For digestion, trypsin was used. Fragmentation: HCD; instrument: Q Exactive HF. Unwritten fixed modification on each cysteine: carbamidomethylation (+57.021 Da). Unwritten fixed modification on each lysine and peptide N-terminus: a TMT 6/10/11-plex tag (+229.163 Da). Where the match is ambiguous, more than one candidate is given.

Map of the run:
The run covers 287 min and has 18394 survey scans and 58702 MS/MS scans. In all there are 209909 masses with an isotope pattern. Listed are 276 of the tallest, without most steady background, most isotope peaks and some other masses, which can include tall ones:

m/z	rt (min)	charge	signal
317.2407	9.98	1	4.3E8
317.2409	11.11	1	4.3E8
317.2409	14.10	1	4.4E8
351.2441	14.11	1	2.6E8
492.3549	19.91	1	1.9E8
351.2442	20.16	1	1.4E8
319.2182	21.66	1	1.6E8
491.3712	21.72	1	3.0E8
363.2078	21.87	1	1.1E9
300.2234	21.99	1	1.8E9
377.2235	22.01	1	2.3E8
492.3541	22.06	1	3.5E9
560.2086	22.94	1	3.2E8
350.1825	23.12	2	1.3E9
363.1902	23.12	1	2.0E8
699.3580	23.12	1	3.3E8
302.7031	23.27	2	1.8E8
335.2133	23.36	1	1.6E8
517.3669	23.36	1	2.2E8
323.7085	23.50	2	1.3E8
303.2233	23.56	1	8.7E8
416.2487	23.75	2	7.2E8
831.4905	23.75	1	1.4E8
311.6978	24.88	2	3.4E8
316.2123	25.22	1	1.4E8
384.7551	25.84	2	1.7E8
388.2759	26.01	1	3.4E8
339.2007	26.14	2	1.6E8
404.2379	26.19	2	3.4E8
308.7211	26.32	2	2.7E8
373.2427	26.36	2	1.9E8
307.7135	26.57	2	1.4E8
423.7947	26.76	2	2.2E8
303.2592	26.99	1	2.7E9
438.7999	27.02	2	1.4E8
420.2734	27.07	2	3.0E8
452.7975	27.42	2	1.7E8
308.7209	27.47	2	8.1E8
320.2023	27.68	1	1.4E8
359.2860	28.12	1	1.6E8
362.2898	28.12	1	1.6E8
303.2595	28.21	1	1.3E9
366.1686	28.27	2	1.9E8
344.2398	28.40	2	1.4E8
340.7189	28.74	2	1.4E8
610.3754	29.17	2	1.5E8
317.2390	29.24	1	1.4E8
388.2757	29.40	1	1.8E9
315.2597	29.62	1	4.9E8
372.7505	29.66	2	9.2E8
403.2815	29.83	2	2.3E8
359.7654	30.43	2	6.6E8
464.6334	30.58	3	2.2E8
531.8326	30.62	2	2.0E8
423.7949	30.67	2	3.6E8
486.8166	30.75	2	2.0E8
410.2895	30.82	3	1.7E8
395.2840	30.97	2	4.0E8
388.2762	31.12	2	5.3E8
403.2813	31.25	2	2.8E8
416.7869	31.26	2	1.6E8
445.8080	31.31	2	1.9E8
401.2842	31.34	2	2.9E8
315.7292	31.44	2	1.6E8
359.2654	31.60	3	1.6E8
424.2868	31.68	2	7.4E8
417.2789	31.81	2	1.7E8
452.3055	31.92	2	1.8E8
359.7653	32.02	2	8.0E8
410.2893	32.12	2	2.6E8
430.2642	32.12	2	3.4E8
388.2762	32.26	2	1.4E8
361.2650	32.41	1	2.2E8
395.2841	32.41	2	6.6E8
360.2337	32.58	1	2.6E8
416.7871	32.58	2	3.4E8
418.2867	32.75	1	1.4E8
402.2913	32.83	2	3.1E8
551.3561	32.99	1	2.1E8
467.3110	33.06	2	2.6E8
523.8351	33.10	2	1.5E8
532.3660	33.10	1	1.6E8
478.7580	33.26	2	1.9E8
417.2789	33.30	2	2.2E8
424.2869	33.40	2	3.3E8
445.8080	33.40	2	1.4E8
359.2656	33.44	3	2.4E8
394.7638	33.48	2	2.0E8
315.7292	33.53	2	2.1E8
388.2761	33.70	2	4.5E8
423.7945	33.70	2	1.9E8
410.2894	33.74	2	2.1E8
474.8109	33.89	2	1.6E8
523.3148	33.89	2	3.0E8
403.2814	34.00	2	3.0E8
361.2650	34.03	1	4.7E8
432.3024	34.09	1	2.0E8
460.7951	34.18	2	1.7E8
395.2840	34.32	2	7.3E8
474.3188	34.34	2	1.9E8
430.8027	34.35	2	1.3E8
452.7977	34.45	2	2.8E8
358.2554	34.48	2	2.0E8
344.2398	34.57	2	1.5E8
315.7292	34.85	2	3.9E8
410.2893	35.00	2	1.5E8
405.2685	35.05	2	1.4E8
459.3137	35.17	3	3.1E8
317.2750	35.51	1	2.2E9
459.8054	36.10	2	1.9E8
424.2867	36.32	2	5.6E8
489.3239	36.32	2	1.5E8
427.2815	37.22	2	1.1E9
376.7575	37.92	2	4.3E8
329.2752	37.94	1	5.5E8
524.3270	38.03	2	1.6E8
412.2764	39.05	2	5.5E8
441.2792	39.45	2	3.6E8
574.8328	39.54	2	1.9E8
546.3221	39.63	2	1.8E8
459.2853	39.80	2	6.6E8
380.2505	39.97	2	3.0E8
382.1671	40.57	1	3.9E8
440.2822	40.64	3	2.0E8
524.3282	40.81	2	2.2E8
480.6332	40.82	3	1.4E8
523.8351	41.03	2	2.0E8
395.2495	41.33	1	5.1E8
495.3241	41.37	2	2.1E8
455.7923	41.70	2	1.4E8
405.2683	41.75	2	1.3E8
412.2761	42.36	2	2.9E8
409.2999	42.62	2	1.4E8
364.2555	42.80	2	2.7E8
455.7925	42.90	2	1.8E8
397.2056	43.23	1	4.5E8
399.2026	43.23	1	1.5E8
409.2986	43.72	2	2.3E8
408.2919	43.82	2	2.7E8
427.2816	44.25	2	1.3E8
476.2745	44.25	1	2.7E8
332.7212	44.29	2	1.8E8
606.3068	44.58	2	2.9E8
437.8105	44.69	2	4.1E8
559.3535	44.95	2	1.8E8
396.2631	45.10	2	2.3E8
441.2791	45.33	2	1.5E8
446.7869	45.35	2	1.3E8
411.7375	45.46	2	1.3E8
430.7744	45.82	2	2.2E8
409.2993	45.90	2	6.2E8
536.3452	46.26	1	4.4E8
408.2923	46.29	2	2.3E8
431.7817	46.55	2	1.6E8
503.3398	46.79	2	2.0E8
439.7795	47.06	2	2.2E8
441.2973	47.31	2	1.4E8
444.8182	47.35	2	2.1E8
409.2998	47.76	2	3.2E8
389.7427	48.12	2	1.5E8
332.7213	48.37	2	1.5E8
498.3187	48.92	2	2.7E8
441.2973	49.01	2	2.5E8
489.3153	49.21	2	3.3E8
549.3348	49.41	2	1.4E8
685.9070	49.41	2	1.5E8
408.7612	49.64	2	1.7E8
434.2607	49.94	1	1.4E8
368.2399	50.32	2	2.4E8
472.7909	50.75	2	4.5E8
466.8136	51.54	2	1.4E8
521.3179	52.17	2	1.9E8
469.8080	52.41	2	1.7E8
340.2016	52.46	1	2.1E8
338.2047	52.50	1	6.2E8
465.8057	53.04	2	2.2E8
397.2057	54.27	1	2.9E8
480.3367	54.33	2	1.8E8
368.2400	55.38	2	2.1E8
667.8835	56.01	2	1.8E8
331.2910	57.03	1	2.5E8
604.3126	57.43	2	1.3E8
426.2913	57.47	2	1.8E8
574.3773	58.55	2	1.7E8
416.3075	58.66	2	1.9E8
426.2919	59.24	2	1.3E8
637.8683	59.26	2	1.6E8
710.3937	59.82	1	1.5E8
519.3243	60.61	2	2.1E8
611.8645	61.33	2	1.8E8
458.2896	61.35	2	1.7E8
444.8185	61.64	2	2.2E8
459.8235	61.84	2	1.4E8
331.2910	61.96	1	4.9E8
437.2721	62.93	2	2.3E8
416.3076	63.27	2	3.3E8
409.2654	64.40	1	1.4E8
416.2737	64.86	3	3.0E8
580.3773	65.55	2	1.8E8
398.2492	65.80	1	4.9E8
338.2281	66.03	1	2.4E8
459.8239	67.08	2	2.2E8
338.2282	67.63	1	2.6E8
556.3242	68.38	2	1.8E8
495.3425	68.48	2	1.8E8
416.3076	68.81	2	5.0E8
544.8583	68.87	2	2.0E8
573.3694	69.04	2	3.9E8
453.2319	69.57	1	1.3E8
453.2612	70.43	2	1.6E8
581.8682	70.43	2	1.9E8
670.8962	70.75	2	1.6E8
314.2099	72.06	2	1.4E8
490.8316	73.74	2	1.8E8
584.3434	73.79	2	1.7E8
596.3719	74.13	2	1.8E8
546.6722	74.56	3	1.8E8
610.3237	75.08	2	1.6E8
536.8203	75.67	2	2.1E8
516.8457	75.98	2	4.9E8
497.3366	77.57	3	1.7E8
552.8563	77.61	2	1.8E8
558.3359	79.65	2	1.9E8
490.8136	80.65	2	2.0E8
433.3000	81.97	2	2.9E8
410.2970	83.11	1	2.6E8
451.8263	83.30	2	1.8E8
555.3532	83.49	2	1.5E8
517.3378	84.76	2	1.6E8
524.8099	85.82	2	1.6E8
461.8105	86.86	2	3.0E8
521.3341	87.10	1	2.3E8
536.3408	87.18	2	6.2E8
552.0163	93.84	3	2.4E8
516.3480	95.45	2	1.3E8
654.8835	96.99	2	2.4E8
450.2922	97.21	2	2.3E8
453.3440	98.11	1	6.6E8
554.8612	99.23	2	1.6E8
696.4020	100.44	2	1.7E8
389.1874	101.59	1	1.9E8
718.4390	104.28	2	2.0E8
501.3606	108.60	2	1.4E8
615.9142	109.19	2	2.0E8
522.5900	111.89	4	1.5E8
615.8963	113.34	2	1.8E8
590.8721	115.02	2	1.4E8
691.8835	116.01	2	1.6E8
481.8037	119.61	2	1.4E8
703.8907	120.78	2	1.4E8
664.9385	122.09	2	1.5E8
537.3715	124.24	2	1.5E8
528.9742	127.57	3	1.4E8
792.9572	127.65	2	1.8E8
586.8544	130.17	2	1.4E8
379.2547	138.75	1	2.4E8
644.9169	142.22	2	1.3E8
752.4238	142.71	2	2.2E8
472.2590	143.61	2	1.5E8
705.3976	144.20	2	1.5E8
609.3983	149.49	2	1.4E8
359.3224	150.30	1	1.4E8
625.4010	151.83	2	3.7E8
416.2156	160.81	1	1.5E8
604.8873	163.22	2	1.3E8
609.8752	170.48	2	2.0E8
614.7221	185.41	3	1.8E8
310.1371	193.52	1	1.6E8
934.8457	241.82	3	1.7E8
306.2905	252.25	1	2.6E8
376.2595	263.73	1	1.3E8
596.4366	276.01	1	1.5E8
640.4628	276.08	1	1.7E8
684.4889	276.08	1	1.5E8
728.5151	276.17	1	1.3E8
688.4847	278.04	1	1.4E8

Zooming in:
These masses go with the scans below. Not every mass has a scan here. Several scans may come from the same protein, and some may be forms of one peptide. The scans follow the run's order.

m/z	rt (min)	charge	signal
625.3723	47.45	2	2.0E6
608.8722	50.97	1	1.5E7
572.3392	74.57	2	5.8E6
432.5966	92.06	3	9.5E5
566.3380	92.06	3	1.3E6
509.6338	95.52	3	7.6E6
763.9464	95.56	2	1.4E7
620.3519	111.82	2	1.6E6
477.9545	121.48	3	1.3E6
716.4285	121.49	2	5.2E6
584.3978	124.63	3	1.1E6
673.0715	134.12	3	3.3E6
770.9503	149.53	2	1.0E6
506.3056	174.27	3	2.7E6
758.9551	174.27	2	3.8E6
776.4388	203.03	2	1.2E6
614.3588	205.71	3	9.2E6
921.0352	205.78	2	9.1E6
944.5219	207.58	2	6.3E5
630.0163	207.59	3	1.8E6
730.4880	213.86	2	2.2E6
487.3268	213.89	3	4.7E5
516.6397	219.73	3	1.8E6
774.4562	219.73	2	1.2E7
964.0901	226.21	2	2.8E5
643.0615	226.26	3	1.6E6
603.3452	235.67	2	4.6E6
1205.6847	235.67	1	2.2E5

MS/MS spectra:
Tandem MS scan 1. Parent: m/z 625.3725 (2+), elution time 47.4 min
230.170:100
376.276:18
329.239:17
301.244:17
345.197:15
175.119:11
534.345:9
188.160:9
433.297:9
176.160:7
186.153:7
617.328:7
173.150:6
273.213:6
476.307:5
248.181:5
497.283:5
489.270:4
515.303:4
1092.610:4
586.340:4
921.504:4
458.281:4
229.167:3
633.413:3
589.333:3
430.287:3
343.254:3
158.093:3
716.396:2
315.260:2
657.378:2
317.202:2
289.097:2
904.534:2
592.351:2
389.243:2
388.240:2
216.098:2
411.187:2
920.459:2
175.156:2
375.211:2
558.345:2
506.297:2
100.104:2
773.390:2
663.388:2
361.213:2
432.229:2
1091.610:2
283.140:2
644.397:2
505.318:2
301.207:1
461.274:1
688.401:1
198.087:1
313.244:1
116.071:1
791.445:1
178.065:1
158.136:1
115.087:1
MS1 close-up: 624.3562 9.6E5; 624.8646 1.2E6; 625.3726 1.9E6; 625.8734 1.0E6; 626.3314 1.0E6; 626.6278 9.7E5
ID: VCQVTGK
Estimated confidence: 99%
Peak assignments:
230.17  whole tag
301.24  a1
329.24  b1
376.28  y1
433.30  y2
461.27  a2
489.27  b2
534.35  y3
589.33  a3
617.33  b3
633.41  y4
688.40  a4
716.40  b4
921.50  y6

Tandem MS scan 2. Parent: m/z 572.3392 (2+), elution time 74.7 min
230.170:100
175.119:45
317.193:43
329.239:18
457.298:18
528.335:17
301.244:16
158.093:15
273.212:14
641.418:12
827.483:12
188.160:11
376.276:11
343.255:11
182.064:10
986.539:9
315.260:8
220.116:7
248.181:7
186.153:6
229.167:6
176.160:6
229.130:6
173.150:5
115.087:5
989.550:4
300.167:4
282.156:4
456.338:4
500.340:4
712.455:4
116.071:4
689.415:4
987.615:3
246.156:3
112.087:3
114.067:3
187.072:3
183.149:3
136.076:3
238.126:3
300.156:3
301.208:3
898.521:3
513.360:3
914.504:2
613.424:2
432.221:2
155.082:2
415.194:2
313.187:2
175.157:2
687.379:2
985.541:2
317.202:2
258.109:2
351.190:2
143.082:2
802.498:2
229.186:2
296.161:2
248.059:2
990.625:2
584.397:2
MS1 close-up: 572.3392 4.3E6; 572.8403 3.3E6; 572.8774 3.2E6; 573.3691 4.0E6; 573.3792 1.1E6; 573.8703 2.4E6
ID: VQALADAAR
Estimated confidence: 99%
Peak assignments:
112.09  imm. R-NH3
115.09  int. AA-CO
143.08  int. AA
158.09  y1-NH3
175.12  y1
187.07  int. AD
229.13  y2-NH3
230.17  whole tag
246.16  y2
258.11  int. ADA
300.16  int. LAD
300.17  y3-NH3
301.24  a1
313.19  int. QAL
317.19  y3
329.24  b1
415.19  y4-NH3
432.22  y4
457.30  b2
500.34  a3
528.34  b3
613.42  a4
641.42  b4
687.38  y7
712.46  b5
827.48  b6
898.52  b7

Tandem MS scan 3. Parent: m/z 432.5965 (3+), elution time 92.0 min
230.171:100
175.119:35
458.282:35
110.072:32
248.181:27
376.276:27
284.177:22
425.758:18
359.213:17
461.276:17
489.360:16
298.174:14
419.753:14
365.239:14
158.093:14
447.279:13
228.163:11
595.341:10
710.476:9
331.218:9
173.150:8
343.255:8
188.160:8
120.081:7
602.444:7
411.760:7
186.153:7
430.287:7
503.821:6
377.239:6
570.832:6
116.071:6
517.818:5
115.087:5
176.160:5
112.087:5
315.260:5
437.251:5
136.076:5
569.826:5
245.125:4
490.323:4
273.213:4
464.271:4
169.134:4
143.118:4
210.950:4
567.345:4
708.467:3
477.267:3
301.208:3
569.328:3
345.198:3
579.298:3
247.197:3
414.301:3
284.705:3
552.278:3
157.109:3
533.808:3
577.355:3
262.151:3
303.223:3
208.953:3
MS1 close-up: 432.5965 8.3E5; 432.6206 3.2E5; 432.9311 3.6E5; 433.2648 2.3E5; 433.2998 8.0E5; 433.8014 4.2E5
ID: VEHRIGISR
Estimated confidence: 45%
Peak assignments:
110.07  imm. H
112.09  imm. R-NH3
157.11  y1-H2O
158.09  y1-NH3
175.12  y1
230.17  whole tag
245.13  y2-NH3
262.15  y2
298.17  b3²⁺
419.75  y7²⁺
430.29  a2
458.28  b2
461.28  b6²⁺
464.27  int. HRIG
517.82  b7²⁺
567.35  a3
595.34  b3

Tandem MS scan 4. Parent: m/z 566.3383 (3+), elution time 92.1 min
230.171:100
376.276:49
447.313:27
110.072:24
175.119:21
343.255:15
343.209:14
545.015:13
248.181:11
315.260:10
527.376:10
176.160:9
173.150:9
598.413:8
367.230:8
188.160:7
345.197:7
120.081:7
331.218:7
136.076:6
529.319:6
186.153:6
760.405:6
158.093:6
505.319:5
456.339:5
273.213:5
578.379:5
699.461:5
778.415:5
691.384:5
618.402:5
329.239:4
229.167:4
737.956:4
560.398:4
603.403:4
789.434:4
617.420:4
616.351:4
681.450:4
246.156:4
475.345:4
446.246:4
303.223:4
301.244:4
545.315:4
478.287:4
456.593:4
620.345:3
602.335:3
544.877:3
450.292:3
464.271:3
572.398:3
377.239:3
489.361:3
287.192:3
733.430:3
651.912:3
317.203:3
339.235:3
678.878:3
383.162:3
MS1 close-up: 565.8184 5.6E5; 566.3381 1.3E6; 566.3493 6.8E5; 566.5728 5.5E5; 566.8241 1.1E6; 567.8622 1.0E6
ID: IIAATHQDLEK
Estimated confidence: 99%
Peak assignments:
110.07  imm. H
230.17  whole tag
315.26  a1
343.26  b1
376.28  y1
456.34  b2
505.32  y2
527.38  b3
598.41  b4
618.40  y3
681.45  b5-H2O
699.46  b5
733.43  y4

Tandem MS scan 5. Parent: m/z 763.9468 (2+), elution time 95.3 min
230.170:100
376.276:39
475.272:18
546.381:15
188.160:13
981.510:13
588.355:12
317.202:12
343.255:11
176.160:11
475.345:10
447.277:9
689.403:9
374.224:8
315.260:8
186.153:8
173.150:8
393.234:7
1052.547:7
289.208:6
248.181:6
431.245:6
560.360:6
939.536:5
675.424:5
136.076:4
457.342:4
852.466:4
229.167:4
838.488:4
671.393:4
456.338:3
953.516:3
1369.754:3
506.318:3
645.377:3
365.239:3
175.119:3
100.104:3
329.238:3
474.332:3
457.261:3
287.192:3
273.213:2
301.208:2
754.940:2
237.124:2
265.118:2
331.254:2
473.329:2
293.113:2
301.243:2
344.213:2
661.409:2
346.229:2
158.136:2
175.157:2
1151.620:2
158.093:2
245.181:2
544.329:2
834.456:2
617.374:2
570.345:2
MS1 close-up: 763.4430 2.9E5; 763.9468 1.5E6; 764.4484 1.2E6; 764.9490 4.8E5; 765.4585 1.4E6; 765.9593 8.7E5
ID: SGTLTYEAVK
Estimated confidence: 99%
Peak assignments:
136.08  imm. Y
230.17  whole tag
237.12  int. TY-CO
265.12  int. TY
289.21  a1
293.11  int. YE
317.20  b1
346.23  a2
374.22  b2
376.28  y1
447.28  a3
457.26  b3-H2O
475.27  b3
475.35  y2
546.38  y3
560.36  a4
570.35  b4-H2O
588.36  b4
661.41  a5
671.39  b5-H2O
675.42  y4
689.40  b5
754.94  precursor-H2O²⁺
834.46  b6-H2O
838.49  y5
852.47  b6
939.54  y6
953.52  a7
981.51  b7
1052.55  b8
1151.62  b9

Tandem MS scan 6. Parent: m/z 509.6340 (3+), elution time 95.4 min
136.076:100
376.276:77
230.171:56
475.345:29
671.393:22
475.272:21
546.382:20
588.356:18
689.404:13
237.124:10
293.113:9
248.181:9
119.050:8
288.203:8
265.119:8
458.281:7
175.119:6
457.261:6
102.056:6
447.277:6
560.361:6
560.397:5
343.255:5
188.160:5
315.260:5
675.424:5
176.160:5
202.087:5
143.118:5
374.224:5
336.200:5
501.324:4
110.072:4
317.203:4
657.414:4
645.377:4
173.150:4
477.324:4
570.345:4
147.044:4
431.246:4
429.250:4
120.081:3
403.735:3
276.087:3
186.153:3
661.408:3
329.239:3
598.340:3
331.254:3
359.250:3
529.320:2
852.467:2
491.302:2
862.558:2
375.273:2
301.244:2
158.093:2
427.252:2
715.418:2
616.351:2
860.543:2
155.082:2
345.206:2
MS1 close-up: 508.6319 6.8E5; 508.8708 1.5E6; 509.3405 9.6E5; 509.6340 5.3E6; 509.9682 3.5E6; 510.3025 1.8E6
Same neutral mass as scan 5, at another charge and at about the same time. Shared peaks include that scan's b3, b4, b5, b6, y1, y2, y3 and y4.
ID: SGTLTYEAVK
Estimated confidence: 99%
Peak assignments:
102.06  imm. E
136.08  imm. Y
230.17  whole tag
237.12  int. TY-CO
265.12  int. TY
293.11  int. YE
317.20  b1
359.25  y1-NH3
374.22  b2
376.28  y1
447.28  a3
457.26  b3-H2O
475.27  b3
475.35  y2
546.38  y3
560.36  a4
570.35  b4-H2O
588.36  b4
657.41  y4-H2O
661.41  a5
671.39  b5-H2O
675.42  y4
689.40  b5
852.47  b6

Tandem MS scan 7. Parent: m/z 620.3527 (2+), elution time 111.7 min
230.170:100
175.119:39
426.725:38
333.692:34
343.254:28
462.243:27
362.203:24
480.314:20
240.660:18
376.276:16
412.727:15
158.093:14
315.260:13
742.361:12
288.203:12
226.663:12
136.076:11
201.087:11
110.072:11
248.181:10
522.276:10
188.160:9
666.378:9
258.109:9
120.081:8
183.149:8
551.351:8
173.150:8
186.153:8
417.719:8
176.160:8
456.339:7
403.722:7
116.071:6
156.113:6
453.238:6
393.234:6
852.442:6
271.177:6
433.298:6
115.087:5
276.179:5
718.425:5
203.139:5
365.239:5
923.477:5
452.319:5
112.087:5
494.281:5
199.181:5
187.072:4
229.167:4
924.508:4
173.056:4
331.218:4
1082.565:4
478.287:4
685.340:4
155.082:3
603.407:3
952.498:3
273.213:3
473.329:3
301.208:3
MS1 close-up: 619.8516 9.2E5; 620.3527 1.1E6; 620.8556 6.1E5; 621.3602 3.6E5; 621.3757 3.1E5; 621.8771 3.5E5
ID: YEYGPILR
Estimated confidence: 99%
Peak assignments:
112.09  imm. R-NH3
136.08  imm. Y
158.09  y1-NH3
175.12  y1
230.17  whole tag
271.18  y2-NH3
288.20  y2
365.24  a1
393.23  b1
494.28  a2
522.28  b2
685.34  b3
718.43  y6
742.36  b4
924.51  a6
952.50  b6

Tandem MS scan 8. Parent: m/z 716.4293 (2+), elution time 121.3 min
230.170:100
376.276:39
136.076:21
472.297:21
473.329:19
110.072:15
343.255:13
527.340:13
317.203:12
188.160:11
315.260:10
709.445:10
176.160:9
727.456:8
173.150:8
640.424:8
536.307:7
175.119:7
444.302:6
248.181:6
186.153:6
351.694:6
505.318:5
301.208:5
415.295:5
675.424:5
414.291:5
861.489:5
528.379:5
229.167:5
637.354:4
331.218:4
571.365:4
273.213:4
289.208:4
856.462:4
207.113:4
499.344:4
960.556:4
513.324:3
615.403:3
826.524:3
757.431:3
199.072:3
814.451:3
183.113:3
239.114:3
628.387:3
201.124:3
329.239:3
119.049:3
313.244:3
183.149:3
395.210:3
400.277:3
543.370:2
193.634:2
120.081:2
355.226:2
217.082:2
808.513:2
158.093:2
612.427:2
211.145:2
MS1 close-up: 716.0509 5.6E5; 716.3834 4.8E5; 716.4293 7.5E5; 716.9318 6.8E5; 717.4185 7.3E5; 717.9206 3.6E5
ID: LEVGEGIEK
Estimated confidence: 99%
Peak assignments:
230.17  whole tag
315.26  a1
343.26  b1
376.28  y1
444.30  a2
472.30  b2
505.32  y2
543.37  a3
571.37  b3
628.39  b4
675.42  y4
757.43  b5
814.45  b6
861.49  y6
960.56  y7

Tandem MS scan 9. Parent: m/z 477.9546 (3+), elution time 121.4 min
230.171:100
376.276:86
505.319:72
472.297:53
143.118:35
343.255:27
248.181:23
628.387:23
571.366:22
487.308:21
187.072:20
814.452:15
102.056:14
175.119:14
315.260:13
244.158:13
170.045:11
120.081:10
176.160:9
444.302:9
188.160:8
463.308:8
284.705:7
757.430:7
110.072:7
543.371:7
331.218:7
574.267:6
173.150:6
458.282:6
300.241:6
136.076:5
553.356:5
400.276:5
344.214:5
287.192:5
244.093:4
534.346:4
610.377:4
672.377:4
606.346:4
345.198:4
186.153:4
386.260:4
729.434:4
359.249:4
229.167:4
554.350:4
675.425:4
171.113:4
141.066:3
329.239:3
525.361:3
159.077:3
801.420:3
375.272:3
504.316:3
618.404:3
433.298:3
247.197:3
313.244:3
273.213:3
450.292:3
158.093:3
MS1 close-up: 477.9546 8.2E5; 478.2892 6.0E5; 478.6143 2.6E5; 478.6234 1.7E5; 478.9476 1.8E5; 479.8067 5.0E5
The same neutral mass as scan 8, in a different charge state and at about the same time. Shared peaks include scan 8's b2, b3, b4, b5, b6, y1, y2 and y4.
ID: LEVGEGIEK
Estimated confidence: 99%
Peak assignments:
102.06  imm. E
143.12  int. GI-CO
159.08  int. GE-CO
171.11  int. GI
187.07  int. GE
230.17  whole tag
244.09  int. GEG
244.16  y2-H2O²⁺
315.26  a1
343.26  b1
359.25  y1-NH3
376.28  y1
444.30  a2
472.30  b2
487.31  y2-H2O
505.32  y2
543.37  a3
553.36  b3-H2O
571.37  b3
610.38  b4-H2O
618.40  y3
628.39  b4
675.43  y4
729.43  a5
757.43  b5
814.45  b6

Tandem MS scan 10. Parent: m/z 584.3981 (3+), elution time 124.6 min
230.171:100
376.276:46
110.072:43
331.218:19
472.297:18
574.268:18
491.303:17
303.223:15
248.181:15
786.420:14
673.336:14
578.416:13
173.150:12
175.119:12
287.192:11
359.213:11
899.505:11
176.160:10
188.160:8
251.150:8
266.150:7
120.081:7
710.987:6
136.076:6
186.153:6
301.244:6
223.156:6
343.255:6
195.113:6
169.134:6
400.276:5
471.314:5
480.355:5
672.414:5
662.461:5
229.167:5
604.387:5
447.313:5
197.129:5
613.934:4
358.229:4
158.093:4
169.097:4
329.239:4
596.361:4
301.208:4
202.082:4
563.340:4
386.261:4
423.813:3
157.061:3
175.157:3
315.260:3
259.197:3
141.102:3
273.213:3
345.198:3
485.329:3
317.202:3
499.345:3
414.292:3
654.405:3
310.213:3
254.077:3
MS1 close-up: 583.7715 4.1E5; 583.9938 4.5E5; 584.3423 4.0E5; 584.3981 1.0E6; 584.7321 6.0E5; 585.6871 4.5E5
ID: TPPAPVLLKK
Estimated confidence: 99%
Peak assignments:
230.17  whole tag
266.15  int. PPA
303.22  a1
310.21  int. PVL
331.22  b1
376.28  y1
400.28  a2
423.81  y3²⁺
480.36  y4²⁺
578.42  y6²⁺
596.36  b4
613.93  y7²⁺
662.46  y8²⁺
710.99  y9²⁺

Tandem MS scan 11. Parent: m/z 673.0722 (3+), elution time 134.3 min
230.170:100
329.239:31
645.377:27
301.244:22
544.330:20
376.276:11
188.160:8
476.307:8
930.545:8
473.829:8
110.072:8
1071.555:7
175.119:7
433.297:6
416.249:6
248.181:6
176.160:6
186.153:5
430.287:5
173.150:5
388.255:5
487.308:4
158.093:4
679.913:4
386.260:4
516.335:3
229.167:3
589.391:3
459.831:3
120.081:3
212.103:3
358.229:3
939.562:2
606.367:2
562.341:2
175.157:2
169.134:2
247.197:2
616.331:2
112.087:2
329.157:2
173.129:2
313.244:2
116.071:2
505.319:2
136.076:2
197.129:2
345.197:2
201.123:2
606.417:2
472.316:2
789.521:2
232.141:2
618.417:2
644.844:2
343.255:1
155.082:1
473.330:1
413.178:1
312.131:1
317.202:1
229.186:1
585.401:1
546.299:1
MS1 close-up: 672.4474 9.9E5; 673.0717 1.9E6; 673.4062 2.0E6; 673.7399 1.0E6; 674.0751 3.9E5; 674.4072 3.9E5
ID: VFIKPGSGNISINGR
Estimated confidence: 99%
Peak assignments:
112.09  imm. R-NH3
120.08  imm. F
158.09  y1-NH3
175.12  y1
230.17  whole tag
232.14  y2
301.24  a1
329.16  y3-NH3
329.24  b1
413.18  int. PGSGN
473.83  b4²⁺
476.31  b2
546.30  y5
589.39  b3
618.42  int. FIK
679.91  b9²⁺
1071.56  y11

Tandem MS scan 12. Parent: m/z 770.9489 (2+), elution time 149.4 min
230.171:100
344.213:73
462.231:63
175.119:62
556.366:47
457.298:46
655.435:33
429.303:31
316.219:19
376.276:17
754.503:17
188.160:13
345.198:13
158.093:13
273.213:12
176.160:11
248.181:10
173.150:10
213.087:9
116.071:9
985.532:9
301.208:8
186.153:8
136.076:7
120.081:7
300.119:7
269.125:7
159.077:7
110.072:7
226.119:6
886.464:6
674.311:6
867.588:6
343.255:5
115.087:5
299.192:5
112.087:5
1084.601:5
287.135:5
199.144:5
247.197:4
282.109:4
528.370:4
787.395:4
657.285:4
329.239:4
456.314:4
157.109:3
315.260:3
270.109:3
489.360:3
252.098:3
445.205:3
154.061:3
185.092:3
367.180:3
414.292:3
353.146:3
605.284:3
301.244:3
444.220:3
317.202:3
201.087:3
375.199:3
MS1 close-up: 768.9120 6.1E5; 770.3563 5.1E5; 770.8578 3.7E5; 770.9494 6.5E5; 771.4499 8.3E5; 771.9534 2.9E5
ID: NIVVVLPDSAER
Estimated confidence: 99%
Peak assignments:
112.09  imm. R-NH3
157.11  y1-H2O
158.09  y1-NH3
159.08  int. SA
175.12  y1
185.09  int. PD-CO
199.14  int. VV
201.09  int. AE
213.09  int. PD
230.17  whole tag
282.11  int. PDS-H2O
287.14  y2-NH3
300.12  int. PDS
316.22  a1
344.21  b1
375.20  y3
429.30  a2
444.22  y4-H2O
445.21  y4-NH3
457.30  b2
462.23  y4
528.37  a3
556.37  b3
655.44  b4
657.29  y6-NH3
674.31  y6
754.50  b5
787.40  y7
867.59  b6
886.46  y8
985.53  y9
1084.60  y10

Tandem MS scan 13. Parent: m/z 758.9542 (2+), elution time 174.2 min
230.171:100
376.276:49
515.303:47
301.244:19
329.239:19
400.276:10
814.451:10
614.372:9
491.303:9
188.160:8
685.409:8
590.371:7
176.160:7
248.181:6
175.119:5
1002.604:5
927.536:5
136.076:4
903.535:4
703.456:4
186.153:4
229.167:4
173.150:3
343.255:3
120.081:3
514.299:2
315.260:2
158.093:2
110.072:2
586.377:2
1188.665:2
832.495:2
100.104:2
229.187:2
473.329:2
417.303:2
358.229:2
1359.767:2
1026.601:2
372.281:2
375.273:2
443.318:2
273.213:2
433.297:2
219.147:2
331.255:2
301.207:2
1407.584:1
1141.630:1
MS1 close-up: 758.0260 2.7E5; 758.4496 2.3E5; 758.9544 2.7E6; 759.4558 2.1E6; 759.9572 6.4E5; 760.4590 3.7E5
ID: VADVAELVDK
Estimated confidence: 99%
Peak assignments:
230.17  whole tag
301.24  a1
329.24  b1
372.28  a2
376.28  y1
400.28  b2
491.30  y2
515.30  b3
586.38  a4
590.37  y3
614.37  b4
685.41  b5
703.46  y4
814.45  b6
832.50  y5
903.54  y6
927.54  b7
1002.60  y7
1026.60  b8
1141.63  b9
1188.67  y9

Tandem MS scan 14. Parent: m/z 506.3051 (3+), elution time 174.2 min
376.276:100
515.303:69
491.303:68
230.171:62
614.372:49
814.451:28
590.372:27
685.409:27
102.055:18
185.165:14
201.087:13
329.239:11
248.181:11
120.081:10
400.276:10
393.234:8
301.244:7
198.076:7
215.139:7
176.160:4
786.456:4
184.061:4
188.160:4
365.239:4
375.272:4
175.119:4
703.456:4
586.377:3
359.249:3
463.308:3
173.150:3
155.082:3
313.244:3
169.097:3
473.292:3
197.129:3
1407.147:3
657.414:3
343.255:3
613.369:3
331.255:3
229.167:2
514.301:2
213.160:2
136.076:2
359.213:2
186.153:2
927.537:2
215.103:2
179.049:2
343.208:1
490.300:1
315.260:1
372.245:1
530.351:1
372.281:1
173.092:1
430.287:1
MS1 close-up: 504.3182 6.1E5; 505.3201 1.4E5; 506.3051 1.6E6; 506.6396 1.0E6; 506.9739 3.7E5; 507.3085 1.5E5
The same neutral mass as scan 13, at another charge and at about the same time. Recurring here: that scan's b4, b5, b6, b7, y1, y2, y3 and y4.
ID: VADVAELVDK
Estimated confidence: 99%
Peak assignments:
102.06  imm. E
173.09  int. AE-CO
185.17  int. LV-CO
201.09  int. AE
213.16  int. LV
215.10  int. DV
230.17  whole tag
301.24  a1
329.24  b1
359.25  y1-NH3
372.28  a2
376.28  y1
400.28  b2
473.29  y2-H2O
491.30  y2
515.30  b3
586.38  a4
590.37  y3
614.37  b4
657.41  a5
685.41  b5
703.46  y4
786.46  a6
814.45  b6
927.54  b7

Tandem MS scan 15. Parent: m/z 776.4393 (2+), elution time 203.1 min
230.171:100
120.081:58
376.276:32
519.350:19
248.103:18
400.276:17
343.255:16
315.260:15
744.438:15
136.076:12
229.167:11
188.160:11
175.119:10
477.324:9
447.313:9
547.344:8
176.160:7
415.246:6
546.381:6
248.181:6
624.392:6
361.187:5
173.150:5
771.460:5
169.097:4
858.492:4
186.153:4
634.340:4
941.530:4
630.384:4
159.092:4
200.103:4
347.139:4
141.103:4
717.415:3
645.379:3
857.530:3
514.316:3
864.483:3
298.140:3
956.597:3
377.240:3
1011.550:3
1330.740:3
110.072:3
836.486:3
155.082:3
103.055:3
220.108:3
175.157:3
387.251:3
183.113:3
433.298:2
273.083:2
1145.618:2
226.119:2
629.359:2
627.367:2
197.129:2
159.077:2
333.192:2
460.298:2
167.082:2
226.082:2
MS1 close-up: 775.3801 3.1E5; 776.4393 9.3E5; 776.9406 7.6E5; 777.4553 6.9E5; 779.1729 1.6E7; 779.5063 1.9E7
ID: LGFM(+15.99)SFFTK
Estimated confidence: 99%
Peak assignments:
120.08  imm. F
230.17  whole tag
315.26  a1
343.26  b1
376.28  y1
400.28  b2
460.30  y2-NH3
477.32  y2
519.35  a3
547.34  b3
624.39  y3
630.38  b4-CH4SO
717.42  b5-CH4SO
744.44  precursor-CH4SO²⁺
771.46  y4
858.49  y5
864.48  b6-CH4SO
941.53  y6-CH4SO
1011.55  b7-CH4SO
1145.62  y8-CH4SO

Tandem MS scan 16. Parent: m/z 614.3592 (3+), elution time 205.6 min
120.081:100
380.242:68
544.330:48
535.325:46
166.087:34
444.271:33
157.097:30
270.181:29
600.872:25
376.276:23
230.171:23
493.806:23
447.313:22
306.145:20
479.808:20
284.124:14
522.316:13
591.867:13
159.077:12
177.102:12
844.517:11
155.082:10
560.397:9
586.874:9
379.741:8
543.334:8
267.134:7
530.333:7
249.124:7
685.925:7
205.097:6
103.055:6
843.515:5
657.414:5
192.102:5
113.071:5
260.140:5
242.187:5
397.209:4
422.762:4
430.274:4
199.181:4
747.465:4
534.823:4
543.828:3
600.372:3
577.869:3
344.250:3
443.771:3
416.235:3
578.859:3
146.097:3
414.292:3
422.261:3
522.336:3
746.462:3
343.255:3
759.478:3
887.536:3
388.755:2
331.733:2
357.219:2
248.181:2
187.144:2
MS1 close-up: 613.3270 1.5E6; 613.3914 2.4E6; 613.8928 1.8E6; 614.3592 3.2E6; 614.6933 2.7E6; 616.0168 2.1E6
ID: KGDQVTLIGFGTF
Estimated confidence: 99%
Peak assignments:
120.08  imm. F
159.08  int. GT
166.09  y1
177.10  int. GF-CO
205.10  int. GF
230.17  whole tag
249.12  y2-H2O
267.13  y2
306.15  y3-H2O
380.24  b3²⁺
444.27  b4²⁺
493.81  b5²⁺
535.33  b6-H2O²⁺
544.33  b6²⁺
591.87  b7-H2O²⁺
600.87  b7²⁺
657.41  b8²⁺
685.93  b9²⁺
759.48  b3
887.54  b4

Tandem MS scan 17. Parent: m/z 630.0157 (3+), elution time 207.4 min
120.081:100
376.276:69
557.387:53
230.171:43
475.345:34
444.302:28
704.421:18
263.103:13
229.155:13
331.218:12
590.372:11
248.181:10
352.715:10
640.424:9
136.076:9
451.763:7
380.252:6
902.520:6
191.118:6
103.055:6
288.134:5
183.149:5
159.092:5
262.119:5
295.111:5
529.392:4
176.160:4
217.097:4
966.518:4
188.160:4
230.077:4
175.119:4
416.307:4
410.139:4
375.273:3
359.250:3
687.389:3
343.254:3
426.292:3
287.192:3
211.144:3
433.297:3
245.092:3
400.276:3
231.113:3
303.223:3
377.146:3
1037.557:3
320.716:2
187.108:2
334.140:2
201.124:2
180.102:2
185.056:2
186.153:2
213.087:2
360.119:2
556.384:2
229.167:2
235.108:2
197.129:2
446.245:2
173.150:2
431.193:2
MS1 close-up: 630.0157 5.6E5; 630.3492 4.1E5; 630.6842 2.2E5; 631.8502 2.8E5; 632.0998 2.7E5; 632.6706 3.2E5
ID: TLLM(+15.99)FDAFNDVK
Estimated confidence: 99%
Peak assignments:
120.08  imm. F
230.08  int. ND
230.17  whole tag
235.11  int. FD-CO
262.12  int. FN
263.10  int. FD
295.11  int. M(+15.99)F
303.22  a1
331.22  b1
334.14  int. FDA
352.72  y4²⁺
359.25  y1-NH3
376.28  y1
377.15  int. FND
410.14  int. M(+15.99)FD
416.31  a2
426.29  b2-H2O
444.30  b2
475.35  y2
529.39  a3
557.39  b3
590.37  y3
640.42  b4-CH4SO
687.39  y4-NH3
704.42  b4
902.52  b6-CH4SO
966.52  b6
1037.56  b7

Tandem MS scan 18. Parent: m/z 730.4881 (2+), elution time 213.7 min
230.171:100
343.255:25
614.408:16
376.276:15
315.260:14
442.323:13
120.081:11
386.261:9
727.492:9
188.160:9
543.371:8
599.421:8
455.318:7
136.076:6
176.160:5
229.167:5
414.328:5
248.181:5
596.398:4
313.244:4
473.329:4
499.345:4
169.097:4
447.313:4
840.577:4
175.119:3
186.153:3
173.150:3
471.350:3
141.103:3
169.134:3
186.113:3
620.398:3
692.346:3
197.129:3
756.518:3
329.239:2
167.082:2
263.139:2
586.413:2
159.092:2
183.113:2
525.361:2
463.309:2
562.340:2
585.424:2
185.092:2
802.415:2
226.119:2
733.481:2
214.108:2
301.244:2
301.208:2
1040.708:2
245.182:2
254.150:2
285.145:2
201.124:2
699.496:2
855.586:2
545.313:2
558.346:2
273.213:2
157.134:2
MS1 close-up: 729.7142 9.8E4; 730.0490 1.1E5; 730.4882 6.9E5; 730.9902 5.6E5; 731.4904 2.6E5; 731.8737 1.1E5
ID: LVTAIIKPF
Estimated confidence: 99%
Peak assignments:
120.08  imm. F
230.17  whole tag
263.14  y2
315.26  a1
343.26  b1
414.33  a2
442.32  b2
525.36  b3-H2O
543.37  b3
586.41  a4
596.40  b4-H2O
599.42  b7²⁺
614.41  b4
620.40  y3
699.50  a5
727.49  b5
733.48  y4
840.58  b6

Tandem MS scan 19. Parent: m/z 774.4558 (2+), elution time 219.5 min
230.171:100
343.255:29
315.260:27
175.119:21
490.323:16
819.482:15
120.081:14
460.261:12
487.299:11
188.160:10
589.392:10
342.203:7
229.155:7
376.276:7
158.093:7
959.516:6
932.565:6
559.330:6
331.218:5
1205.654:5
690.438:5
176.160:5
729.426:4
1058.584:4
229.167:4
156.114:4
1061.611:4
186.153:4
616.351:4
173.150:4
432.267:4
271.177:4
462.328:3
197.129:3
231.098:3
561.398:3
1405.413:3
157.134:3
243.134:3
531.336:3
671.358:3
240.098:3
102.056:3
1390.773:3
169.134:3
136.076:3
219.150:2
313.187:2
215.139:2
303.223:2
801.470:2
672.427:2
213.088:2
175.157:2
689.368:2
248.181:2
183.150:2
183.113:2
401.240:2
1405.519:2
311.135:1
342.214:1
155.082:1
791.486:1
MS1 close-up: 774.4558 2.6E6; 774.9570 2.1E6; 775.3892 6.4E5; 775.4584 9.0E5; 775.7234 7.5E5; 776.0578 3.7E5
ID: IFVTELEQAIR
Estimated confidence: 99%
Peak assignments:
102.06  imm. E
120.08  imm. F
158.09  y1-NH3
175.12  y1
213.09  int. TE-H2O
215.14  int. EL-CO
230.17  whole tag
231.10  int. TE
243.13  int. EL
271.18  y2-NH3
313.19  int. QAI
315.26  a1
342.21  y3-NH3
343.26  b1
462.33  a2
487.30  y4
490.32  b2
561.40  a3
589.39  b3
672.43  b4-H2O
690.44  b4
729.43  y6
791.49  a5
801.47  b5-H2O
819.48  b5
932.57  b6
959.52  y8
1058.58  y9
1061.61  b7
1205.65  y10

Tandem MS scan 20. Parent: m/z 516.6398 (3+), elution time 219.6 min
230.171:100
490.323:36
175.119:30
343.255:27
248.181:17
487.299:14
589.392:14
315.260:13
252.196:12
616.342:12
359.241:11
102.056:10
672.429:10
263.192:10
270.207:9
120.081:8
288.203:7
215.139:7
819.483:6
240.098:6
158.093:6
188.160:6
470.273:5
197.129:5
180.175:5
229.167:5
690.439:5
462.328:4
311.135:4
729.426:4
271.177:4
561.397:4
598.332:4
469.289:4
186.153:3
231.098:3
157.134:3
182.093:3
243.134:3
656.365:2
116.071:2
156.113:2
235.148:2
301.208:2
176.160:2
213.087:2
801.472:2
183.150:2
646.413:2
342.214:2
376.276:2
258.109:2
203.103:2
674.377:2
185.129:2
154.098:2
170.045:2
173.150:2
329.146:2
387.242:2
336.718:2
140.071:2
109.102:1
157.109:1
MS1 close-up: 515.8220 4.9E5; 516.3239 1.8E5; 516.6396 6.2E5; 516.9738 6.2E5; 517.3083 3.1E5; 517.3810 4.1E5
The same neutral mass as scan 19, at another charge and at about the same time. Shared peaks include that scan's b1, b2, b3, b4, b5, y1, y4 and y6.
ID: IFVTELEQAIR
Estimated confidence: 99%
Peak assignments:
102.06  imm. E
120.08  imm. F
157.11  y1-H2O
157.13  int. AI-CO
158.09  y1-NH3
175.12  y1
185.13  int. AI
203.10  int. TE-CO
213.09  int. TE-H2O
215.14  int. EL-CO
230.17  whole tag
231.10  int. TE
240.10  int. EQ-H2O
243.13  int. EL
258.11  int. EQ
271.18  y2-NH3
288.20  y2
311.14  int. EQA-H2O
315.26  a1
329.15  int. EQA
342.21  y3-NH3
343.26  b1
359.24  y3
462.33  a2
469.29  y4-H2O
470.27  y4-NH3
487.30  y4
490.32  b2
561.40  a3
589.39  b3
598.33  y5-H2O
616.34  y5
672.43  b4-H2O
690.44  b4
729.43  y6
801.47  b5-H2O
819.48  b5

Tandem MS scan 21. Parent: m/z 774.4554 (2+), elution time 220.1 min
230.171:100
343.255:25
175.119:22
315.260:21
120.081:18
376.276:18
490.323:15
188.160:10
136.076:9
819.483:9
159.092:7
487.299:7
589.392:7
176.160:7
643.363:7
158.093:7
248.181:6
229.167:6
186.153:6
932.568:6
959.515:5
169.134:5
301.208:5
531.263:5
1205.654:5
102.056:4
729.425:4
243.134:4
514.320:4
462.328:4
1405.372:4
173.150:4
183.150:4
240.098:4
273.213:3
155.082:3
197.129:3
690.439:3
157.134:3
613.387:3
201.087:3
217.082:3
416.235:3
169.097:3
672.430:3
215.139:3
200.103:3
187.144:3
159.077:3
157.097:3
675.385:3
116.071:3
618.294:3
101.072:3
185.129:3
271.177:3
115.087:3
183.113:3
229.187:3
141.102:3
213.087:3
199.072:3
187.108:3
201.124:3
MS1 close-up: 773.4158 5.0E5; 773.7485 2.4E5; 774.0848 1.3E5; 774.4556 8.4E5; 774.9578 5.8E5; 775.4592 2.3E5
Same precursor as scan 19. Shared peaks include scan 19's b4, b5, b6, y1, y4, y6, y8 and y10.
ID: IFVTELEQAIR
Estimated confidence: 99%
Peak assignments:
101.07  imm. Q
102.06  imm. E
120.08  imm. F
158.09  y1-NH3
175.12  y1
230.17  whole tag
271.18  y2-NH3
315.26  a1
343.26  b1
462.33  a2
487.30  y4
490.32  b2
589.39  b3
672.43  b4-H2O
690.44  b4
729.43  y6
819.48  b5
932.57  b6
959.52  y8
1205.65  y10

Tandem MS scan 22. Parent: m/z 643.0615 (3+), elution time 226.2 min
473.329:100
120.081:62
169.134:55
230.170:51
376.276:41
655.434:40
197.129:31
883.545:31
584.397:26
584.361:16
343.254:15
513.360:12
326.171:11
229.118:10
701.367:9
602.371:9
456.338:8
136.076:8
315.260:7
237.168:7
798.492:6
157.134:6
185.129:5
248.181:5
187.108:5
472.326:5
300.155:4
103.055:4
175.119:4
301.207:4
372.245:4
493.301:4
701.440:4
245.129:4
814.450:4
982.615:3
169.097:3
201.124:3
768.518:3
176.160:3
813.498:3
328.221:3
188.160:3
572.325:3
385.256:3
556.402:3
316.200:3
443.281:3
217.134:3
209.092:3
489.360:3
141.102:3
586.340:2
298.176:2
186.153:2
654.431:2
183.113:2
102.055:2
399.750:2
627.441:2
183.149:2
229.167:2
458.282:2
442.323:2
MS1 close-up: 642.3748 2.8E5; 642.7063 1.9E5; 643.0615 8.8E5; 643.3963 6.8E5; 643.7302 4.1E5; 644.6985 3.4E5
ID: LLGAAIDVFPVEPK
Estimated confidence: 99%
Peak assignments:
102.06  imm. E
120.08  imm. F
157.13  int. AI-CO
169.13  int. PV-CO
185.13  int. AI
197.13  int. PV
201.12  int. ID-CO
217.13  int. FP-CO
229.12  int. ID
230.17  whole tag
237.17  y2²⁺
245.13  int. FP
300.16  int. AID
315.26  a1
326.17  int. PVE
343.25  b1
376.28  y1
399.75  y5²⁺
456.34  b2
473.33  y2
513.36  b3
556.40  a4
584.36  y3-H2O
584.40  b4
602.37  y3
627.44  a5
655.43  b5
701.44  y4
768.52  b6
798.49  y5
883.55  b7
982.62  b8

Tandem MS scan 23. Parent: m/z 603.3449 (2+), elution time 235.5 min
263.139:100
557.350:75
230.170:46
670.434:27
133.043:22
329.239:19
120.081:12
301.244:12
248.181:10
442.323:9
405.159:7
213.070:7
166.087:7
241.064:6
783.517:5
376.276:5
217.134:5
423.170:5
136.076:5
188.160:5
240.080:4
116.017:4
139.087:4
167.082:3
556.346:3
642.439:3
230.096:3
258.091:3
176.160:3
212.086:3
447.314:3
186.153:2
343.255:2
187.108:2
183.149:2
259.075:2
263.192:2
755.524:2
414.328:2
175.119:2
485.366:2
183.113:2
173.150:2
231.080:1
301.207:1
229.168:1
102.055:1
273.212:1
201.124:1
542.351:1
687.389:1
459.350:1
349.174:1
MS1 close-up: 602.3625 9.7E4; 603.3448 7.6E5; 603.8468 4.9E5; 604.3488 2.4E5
ID: VIDLICPF
Estimated confidence: 99%
Peak assignments:
120.08  imm. F
133.04  imm. C(cam)
166.09  y1
230.10  int. CP-CO
230.17  whole tag
258.09  int. CP
263.14  y2
301.24  a1
329.24  b1
405.16  y3-H2O
414.33  a2
423.17  y3
442.32  b2
557.35  b3
642.44  a4
670.43  b4
755.52  a5
783.52  b5

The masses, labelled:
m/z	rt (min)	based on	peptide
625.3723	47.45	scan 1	VCQVTGK
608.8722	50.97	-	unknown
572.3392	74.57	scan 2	VQALADAAR
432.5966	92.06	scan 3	VEHRIGISR (only a guess)
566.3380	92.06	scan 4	IIAATHQDLEK
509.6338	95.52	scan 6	SGTLTYEAVK
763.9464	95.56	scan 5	SGTLTYEAVK
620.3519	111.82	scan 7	YEYGPILR
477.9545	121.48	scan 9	LEVGEGIEK
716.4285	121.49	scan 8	LEVGEGIEK
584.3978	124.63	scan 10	TPPAPVLLKK
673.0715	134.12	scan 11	VFIKPGSGNISINGR
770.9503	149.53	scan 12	NIVVVLPDSAER
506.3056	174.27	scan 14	VADVAELVDK
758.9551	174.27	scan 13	VADVAELVDK
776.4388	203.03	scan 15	LGFM(+15.99)SFFTK
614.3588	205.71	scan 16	KGDQVTLIGFGTF
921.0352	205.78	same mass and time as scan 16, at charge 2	KGDQVTLIGFGTF
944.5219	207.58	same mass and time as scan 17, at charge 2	TLLM(+15.99)FDAFNDVK
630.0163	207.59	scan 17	TLLM(+15.99)FDAFNDVK
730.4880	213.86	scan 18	LVTAIIKPF
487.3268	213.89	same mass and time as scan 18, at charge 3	LVTAIIKPF
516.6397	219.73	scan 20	IFVTELEQAIR
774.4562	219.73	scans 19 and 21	IFVTELEQAIR
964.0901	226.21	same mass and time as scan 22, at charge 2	LLGAAIDVFPVEPK
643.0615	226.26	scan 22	LLGAAIDVFPVEPK
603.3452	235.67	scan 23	VIDLICPF
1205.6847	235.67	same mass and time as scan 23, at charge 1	VIDLICPF